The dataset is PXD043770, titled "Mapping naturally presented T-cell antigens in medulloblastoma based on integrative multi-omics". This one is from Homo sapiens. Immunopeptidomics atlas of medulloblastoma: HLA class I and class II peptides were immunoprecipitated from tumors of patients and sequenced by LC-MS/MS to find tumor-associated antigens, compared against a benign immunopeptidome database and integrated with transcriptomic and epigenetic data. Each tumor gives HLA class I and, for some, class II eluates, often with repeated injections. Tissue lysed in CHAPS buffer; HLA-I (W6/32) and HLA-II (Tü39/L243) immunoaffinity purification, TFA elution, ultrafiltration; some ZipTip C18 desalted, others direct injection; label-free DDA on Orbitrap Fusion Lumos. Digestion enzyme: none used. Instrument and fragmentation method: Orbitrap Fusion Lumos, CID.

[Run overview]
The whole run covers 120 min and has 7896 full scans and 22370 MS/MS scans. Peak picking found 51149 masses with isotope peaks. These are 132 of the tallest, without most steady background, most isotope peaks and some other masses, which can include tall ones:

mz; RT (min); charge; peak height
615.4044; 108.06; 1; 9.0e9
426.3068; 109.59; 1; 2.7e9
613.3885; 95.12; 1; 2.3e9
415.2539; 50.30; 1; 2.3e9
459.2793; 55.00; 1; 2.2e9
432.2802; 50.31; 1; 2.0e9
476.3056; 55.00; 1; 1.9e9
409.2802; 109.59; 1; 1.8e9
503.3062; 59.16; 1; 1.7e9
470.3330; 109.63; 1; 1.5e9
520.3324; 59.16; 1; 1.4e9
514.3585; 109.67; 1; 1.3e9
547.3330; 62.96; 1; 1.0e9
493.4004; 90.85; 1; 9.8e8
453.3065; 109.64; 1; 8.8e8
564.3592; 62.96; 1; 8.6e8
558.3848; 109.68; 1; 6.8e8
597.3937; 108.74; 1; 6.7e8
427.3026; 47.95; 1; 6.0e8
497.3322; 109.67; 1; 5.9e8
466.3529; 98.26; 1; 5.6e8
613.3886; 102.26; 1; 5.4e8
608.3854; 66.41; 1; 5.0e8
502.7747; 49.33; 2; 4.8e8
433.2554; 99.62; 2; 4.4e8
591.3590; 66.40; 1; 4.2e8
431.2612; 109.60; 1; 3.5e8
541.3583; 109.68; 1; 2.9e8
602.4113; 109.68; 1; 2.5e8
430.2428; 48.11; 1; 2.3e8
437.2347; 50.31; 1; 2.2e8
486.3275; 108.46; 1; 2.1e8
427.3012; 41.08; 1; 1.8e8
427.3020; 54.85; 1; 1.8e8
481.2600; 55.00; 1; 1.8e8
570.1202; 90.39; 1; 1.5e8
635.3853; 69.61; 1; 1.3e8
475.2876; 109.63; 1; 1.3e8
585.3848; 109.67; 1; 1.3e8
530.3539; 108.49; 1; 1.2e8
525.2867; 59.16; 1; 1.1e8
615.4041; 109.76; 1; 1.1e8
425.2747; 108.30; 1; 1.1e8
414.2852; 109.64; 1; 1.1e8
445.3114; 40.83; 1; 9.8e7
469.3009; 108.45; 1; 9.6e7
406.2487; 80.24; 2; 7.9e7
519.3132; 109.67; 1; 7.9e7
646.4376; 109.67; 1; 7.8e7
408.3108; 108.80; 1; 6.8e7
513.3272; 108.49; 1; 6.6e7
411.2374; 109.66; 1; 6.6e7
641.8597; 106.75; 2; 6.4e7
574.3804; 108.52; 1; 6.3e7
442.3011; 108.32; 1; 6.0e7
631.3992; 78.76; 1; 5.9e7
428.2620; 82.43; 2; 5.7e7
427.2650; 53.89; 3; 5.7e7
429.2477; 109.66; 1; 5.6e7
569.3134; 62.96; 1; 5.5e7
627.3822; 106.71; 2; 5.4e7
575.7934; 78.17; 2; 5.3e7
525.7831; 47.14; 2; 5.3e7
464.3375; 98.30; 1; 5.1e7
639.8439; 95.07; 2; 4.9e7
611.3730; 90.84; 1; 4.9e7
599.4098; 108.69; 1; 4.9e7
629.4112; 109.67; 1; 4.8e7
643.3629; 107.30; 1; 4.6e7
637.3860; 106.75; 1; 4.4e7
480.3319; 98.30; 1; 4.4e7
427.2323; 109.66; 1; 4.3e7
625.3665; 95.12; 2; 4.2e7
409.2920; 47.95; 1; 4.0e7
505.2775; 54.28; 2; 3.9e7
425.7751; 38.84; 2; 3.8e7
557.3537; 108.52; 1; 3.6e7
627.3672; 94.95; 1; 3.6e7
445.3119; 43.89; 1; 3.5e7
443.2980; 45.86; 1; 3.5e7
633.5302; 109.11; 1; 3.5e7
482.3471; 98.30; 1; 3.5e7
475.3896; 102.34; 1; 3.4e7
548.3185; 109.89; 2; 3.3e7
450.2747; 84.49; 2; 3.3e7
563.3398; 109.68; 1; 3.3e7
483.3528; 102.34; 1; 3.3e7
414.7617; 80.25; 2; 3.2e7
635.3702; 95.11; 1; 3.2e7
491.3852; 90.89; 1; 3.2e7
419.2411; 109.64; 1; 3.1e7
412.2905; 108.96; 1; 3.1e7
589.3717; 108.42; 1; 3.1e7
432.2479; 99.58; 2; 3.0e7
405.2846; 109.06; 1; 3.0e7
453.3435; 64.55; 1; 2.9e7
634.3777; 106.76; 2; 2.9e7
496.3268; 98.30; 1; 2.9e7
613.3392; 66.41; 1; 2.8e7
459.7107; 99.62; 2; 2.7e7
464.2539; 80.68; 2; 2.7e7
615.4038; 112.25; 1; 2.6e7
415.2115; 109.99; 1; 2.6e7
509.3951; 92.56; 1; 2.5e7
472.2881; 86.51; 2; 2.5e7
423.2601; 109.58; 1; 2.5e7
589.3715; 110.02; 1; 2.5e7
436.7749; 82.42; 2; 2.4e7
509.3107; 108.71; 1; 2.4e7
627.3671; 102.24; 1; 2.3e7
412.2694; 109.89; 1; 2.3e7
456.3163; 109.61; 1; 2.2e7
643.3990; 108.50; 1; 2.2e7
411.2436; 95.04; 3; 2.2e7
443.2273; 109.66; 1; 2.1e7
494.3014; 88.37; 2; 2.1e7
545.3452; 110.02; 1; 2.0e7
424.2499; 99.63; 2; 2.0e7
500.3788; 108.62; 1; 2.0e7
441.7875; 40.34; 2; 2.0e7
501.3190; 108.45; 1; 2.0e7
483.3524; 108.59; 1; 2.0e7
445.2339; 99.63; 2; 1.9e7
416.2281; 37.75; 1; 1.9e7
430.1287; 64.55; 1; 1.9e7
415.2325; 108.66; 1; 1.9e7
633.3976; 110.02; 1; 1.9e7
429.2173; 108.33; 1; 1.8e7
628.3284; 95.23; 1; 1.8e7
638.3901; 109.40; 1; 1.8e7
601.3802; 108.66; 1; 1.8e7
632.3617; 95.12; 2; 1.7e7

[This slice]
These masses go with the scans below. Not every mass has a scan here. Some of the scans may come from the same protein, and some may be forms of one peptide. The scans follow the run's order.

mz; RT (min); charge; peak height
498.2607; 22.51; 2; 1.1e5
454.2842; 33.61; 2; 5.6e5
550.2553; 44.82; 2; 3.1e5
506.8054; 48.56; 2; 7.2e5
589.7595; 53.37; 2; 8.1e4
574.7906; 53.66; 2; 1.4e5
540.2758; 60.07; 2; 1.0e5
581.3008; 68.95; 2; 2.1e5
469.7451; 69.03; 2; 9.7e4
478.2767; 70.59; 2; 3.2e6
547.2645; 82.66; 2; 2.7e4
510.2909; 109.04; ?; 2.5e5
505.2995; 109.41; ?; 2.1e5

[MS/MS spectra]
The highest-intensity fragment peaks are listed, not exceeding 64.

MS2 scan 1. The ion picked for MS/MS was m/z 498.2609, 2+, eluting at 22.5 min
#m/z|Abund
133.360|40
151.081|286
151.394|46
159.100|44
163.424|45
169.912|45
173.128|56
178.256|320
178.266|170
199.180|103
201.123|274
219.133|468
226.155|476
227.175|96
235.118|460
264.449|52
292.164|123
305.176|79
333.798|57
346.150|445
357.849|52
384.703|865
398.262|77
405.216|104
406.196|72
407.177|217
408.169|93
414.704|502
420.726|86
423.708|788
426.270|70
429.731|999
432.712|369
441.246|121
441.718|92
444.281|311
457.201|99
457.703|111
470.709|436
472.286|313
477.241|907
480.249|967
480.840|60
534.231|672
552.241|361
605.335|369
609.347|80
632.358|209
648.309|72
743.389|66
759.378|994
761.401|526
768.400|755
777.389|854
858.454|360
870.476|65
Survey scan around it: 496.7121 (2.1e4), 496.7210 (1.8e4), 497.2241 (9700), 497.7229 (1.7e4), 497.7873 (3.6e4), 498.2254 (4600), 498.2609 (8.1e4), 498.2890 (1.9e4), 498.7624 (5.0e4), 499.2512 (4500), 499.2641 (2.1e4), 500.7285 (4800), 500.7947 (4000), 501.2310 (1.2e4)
Peptide call: HPESTPKSL
Probability correct: 99%
Source protein: MICAL-like protein 1 (MICALL1, Q8N3F8)
Peak identities: 201.123 is y2-H2O; 219.133 is y2; 226.155 is PK internal; 235.118 is b2; 346.150 is b3-H2O; 420.726 is y8-H2O++; 423.708 is b8-H2O++; 426.270 is y4-H2O; 429.731 is y8++; 432.712 is b8++; 444.281 is y4; 534.231 is b5-H2O; 552.241 is b5; 632.358 is y6; 743.389 is y7-H2O; 759.378 is b7-H2O; 761.401 is y7; 777.389 is b7; 858.454 is y8

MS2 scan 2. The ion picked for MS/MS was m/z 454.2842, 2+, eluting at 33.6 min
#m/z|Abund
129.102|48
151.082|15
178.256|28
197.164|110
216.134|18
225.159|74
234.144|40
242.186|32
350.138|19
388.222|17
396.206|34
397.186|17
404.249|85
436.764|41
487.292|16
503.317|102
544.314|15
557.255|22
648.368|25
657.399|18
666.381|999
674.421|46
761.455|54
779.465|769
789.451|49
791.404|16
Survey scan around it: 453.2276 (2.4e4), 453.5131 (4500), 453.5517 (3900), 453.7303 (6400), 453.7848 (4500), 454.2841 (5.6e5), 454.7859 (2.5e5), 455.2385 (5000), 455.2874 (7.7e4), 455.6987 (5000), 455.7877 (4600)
Peptide call: KIYVGLSK
Probability correct: 99%
Source protein: SWI/SNF-related matrix-associated actin-dependent regulator of chromatin subfamily A member 5 (SMARCA5, O60264)
Peak identities: 129.102 is y1-H2O; 216.134 is y2-H2O; 225.159 is b2-NH3; 234.144 is y2; 242.186 is b2; 388.222 is b3-NH3; 404.249 is y4; 487.292 is b4-NH3; 503.317 is y5; 544.314 is b5-NH3; 648.368 is y6-H2O; 657.399 is b6-NH3; 666.381 is y6; 674.421 is b6; 761.455 is b7; 779.465 is y7

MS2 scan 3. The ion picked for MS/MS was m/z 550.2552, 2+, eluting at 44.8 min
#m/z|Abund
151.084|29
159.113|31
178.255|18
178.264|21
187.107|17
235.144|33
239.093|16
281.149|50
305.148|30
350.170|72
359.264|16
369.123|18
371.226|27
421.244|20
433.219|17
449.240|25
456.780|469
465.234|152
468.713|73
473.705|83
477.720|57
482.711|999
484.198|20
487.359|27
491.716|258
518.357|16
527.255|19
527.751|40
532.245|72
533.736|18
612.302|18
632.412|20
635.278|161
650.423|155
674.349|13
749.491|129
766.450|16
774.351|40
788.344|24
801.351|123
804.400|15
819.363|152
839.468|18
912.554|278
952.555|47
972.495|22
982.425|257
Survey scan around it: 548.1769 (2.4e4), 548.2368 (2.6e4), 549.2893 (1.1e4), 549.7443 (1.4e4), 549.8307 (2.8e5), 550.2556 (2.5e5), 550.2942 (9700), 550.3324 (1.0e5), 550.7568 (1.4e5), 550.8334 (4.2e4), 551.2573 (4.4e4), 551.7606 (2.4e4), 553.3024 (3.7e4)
Peptide call: RFEDSPSYV
Probability correct: 75%
Runners-up: anything else (confidence 25%)
Source protein: SWI/SNF-related matrix-associated actin-dependent regulator of chromatin subfamily A member 5 (SMARCA5, O60264), if the peptide is right
Peak identities: 281.149 is y2; 350.170 is y3-H2O; 433.219 is b3; 465.234 is y4; 482.711 is b8-H2O++; 491.716 is b8++; 635.278 is b5; 801.351 is b7-H2O; 819.363 is b7; 982.425 is b8
Probable second peptide in the scan: SVYVYKVLK (2+), giving 187.107 is b2; 359.264 is y3; 449.240 is b4; 487.359 is y4; 612.302 is b5; 650.423 is y5; 749.491 is y6; 839.468 is b7; 912.554 is y7; 952.555 is b8

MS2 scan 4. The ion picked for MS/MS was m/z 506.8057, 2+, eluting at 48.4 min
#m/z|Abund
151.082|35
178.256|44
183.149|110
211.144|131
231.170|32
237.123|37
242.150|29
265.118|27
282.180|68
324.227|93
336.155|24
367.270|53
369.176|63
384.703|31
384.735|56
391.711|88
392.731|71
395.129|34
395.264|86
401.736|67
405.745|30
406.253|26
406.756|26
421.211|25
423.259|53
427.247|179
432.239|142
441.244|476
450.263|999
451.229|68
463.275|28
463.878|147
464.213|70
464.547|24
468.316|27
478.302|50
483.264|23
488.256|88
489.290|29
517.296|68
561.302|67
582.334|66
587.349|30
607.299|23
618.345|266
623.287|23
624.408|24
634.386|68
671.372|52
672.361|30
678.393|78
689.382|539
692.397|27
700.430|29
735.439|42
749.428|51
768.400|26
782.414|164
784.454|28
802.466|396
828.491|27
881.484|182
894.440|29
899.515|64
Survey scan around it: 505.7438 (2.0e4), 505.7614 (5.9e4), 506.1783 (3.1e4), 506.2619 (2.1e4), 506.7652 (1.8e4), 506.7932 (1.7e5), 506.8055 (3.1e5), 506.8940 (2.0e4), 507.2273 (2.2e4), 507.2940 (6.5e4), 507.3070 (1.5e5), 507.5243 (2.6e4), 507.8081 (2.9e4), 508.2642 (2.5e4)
Peptide call: LPIATKEQL
Probability correct: 99%
Source protein: RING finger protein 145 (RNF145, Q96MT1)
Peak identities: 183.149 is a2; 211.144 is b2; 242.150 is y2-H2O; 282.180 is PIA internal; 324.227 is b3; 367.270 is a4; 392.731 is y7-H2O++; 395.264 is b4; 401.736 is y7++; 450.263 is y8++; 478.302 is b5-H2O; 517.296 is y4; 618.345 is y5; 624.408 is b6; 671.372 is y6-H2O; 672.361 is y6-NH3; 689.382 is y6; 735.439 is b7-H2O; 784.454 is y7-H2O; 802.466 is y7; 899.515 is y8

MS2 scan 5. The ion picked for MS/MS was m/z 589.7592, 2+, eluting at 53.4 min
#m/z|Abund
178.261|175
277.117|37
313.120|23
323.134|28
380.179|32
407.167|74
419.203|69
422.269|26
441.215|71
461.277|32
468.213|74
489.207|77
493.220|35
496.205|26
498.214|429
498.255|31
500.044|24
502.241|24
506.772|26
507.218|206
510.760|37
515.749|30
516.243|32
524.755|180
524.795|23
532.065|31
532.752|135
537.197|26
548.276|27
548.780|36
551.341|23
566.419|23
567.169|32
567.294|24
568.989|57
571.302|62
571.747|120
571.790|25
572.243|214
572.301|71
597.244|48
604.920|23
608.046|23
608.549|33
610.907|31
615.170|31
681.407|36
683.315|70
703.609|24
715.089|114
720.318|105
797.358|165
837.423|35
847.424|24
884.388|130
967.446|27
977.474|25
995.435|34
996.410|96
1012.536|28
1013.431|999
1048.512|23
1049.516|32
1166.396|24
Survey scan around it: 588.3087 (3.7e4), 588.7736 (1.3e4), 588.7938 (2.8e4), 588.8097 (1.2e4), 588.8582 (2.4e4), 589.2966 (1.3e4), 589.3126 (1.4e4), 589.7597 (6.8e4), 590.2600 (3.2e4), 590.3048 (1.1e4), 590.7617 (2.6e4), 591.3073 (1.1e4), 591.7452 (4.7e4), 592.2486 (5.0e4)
Peptide call: RFDYTNSEF
Probability correct: 99%
Source protein: Cytochrome P450 2U1 (CYP2U1, Q7Z449)
Peak identities: 277.117 is y2-H2O; 419.203 is b3; 496.205 is y4; 498.214 is b8-H2O++; 507.218 is b8++; 597.244 is y5; 683.315 is b5; 797.358 is b6; 884.388 is b7; 996.410 is b8-NH3; 1013.431 is b8

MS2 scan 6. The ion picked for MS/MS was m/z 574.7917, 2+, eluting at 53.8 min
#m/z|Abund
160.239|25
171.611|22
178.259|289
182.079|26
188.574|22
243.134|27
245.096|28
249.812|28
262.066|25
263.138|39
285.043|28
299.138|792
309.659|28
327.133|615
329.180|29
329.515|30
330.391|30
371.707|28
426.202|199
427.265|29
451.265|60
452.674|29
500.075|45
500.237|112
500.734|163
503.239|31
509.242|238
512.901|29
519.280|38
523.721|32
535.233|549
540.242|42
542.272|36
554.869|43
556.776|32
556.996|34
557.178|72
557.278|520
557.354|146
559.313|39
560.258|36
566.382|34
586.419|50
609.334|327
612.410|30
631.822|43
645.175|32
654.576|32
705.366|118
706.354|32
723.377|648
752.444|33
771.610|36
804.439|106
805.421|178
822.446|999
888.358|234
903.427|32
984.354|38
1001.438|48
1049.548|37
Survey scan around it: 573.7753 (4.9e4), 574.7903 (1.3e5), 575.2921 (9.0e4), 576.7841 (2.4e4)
Peptide call: YYVNGTYRL
Probability correct: 99%
Source protein: RING finger protein 145 (RNF145, Q96MT1)
Peak identities: 263.138 is YV internal; 299.138 is a2; 327.133 is b2; 426.202 is b3; 451.265 is y3; 500.237 is b8-H2O++; 500.734 is b8-NH3++; 509.242 is b8++; 540.242 is b4; 609.334 is y5; 705.366 is y6-H2O; 706.354 is y6-NH3; 723.377 is y6; 804.439 is y7-H2O; 805.421 is y7-NH3; 822.446 is y7

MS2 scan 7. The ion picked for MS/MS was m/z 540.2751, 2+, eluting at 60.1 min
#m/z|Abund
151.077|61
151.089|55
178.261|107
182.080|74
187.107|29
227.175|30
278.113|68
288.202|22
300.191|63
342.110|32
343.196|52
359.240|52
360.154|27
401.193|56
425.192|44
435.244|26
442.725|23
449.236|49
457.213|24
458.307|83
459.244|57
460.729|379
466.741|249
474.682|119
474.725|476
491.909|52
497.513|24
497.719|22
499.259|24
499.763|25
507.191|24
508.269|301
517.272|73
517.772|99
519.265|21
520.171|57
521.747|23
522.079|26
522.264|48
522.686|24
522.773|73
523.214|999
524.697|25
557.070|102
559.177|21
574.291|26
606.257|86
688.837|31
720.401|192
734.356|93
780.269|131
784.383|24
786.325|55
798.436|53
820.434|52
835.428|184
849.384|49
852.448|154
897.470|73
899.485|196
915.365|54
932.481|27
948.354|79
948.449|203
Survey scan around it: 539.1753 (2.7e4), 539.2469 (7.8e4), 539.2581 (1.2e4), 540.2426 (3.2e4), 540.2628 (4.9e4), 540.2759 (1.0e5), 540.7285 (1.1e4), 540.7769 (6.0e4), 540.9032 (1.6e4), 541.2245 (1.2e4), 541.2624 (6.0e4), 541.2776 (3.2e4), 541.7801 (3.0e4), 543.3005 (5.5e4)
Peptide call: FPDM[Oxidation]VKDVI
Probability correct: 99%
Source protein: Necdin (NDN, Q99608)
Peak identities: 343.196 is VKD internal; 360.154 is b3; 425.192 is b7++; 466.741 is y8++; 474.725 is b8++; 507.191 is b4; 606.257 is b5; 720.401 is y6; 734.356 is b6; 835.428 is y7; 849.384 is b7; 932.481 is y8; 948.449 is b8

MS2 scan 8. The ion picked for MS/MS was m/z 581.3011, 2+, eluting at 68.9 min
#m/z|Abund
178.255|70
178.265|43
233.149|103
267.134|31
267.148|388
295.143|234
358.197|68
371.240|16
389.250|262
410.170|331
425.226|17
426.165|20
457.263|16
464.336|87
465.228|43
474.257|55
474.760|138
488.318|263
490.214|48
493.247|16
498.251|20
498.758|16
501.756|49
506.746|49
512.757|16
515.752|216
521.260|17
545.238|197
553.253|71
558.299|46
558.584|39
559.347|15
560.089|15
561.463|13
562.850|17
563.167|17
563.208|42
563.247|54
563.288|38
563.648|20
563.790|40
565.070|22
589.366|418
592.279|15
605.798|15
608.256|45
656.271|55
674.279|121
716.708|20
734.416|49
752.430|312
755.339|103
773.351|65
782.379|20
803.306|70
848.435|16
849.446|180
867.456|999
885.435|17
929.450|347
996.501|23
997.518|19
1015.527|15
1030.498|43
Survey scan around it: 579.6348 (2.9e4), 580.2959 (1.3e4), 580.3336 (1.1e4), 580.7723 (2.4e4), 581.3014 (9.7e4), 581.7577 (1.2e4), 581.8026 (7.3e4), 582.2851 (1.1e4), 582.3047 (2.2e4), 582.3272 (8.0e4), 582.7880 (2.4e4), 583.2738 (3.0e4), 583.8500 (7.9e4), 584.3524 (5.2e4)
Peptide call: unassigned

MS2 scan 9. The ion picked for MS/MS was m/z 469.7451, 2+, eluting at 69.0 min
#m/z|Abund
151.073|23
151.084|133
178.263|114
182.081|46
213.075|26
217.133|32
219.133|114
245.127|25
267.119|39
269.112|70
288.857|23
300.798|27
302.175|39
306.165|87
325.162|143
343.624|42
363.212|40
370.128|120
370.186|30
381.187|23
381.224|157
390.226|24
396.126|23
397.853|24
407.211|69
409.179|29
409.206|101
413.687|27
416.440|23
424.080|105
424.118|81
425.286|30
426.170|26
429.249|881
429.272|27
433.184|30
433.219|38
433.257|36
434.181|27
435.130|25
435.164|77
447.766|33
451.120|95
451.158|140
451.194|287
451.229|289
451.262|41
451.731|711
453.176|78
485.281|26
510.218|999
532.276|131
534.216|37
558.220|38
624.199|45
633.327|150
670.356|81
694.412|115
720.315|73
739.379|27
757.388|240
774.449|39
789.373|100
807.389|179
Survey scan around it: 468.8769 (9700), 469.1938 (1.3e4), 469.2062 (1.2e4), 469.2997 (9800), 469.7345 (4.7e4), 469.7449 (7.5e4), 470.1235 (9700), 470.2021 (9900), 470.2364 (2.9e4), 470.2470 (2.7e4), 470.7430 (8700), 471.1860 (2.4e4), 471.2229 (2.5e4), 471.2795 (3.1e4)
Peptide call: FPSSLTSSL
Probability correct: 90%
Source protein: Tectonic-1 (TCTN1, Q2MV58)
Peak identities: 217.133 is a2; 219.133 is y2; 245.127 is b2; 306.165 is y3; 407.211 is y4; 532.276 is b5; 633.327 is b6; 789.373 is b8-H2O; 807.389 is b8
Probable second peptide in the scan: FPALPGSSY (2+), giving 182.081 is y1; 269.112 is y2; 429.249 is b4; 510.218 is y5; 670.356 is b7; 757.388 is b8

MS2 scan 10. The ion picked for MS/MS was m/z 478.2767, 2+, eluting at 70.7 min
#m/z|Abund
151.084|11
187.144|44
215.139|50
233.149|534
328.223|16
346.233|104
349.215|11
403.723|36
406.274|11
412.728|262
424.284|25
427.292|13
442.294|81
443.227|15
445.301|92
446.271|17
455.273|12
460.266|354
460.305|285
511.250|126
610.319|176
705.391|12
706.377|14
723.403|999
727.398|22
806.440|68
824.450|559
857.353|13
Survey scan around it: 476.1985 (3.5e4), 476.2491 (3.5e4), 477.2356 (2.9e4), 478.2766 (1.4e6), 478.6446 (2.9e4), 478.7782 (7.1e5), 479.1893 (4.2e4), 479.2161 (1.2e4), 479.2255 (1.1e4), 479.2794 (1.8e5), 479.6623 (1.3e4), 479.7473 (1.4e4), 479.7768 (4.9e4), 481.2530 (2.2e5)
Peptide call: LPDGQVITI
Probability correct: 99%
Source protein: Actin, cytoplasmic 1 (ACTB, P60709) (or a close relative)
Peak identities: 215.139 is y2-H2O; 233.149 is y2; 328.223 is y3-H2O; 346.233 is y3; 427.292 is y4-H2O; 445.301 is y4; 511.250 is b5; 610.319 is b6; 705.391 is b7-H2O; 706.377 is b7-NH3; 723.403 is b7; 727.398 is y7-H2O; 806.440 is b8-H2O; 824.450 is b8

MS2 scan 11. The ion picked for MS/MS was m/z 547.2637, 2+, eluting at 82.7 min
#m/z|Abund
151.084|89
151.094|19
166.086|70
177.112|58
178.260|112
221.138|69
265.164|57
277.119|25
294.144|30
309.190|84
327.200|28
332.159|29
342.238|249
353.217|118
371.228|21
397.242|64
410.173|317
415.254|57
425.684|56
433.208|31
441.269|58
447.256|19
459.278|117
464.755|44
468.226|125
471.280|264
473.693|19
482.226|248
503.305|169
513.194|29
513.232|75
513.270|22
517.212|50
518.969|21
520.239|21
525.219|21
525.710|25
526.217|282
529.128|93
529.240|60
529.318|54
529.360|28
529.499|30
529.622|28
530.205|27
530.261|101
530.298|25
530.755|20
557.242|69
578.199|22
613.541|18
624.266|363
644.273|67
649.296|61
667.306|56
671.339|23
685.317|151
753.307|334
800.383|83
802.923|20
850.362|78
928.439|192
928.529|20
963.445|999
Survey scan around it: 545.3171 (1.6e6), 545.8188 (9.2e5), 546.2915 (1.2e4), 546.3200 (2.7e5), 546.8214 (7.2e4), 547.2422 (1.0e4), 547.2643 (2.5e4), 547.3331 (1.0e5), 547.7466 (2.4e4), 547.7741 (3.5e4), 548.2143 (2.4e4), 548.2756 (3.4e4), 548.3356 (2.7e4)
Peptide call: SPFPELEQF
Probability correct: 90%
Source protein: FAD synthase (FLAD1, Q8NFF5)
Peak identities: 166.086 is y1; 277.119 is y2-NH3; 294.144 is y2; 332.159 is b3; 671.339 is b6; 800.383 is b7; 928.439 is b8
Probable second peptide in the scan: SPEYFEPIL (2+), giving 342.238 is y3; 471.280 is y4; 624.266 is b5; 753.307 is b6; 850.362 is b7; 963.445 is b8

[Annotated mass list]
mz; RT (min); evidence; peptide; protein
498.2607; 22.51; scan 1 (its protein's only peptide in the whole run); HPESTPKSL; MICALL1 (rests on one peptide)
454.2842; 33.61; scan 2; KIYVGLSK; SMARCA5
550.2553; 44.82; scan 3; RFEDSPSYV (uncertain); SMARCA5, if the peptide is right
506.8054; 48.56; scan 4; LPIATKEQL; RNF145
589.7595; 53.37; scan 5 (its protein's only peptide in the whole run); RFDYTNSEF; CYP2U1 (rests on one peptide)
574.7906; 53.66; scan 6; YYVNGTYRL; RNF145
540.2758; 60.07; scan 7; FPDM[Oxidation]VKDVI; NDN
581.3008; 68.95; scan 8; no label; -
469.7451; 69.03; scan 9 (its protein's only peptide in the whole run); FPSSLTSSL; TCTN1 (rests on one peptide)
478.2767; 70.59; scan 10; LPDGQVITI; ACTB (or a close relative)
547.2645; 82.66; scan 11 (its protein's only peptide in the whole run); SPFPELEQF; FLAD1 (rests on one peptide)
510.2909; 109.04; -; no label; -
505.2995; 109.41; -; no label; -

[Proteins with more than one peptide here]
- Scans 4 and 6: 2 peptides of RING finger protein 145 (RNF145, Q96MT1). These scans cover residues 452-460 and 522-530 of its 663 residues.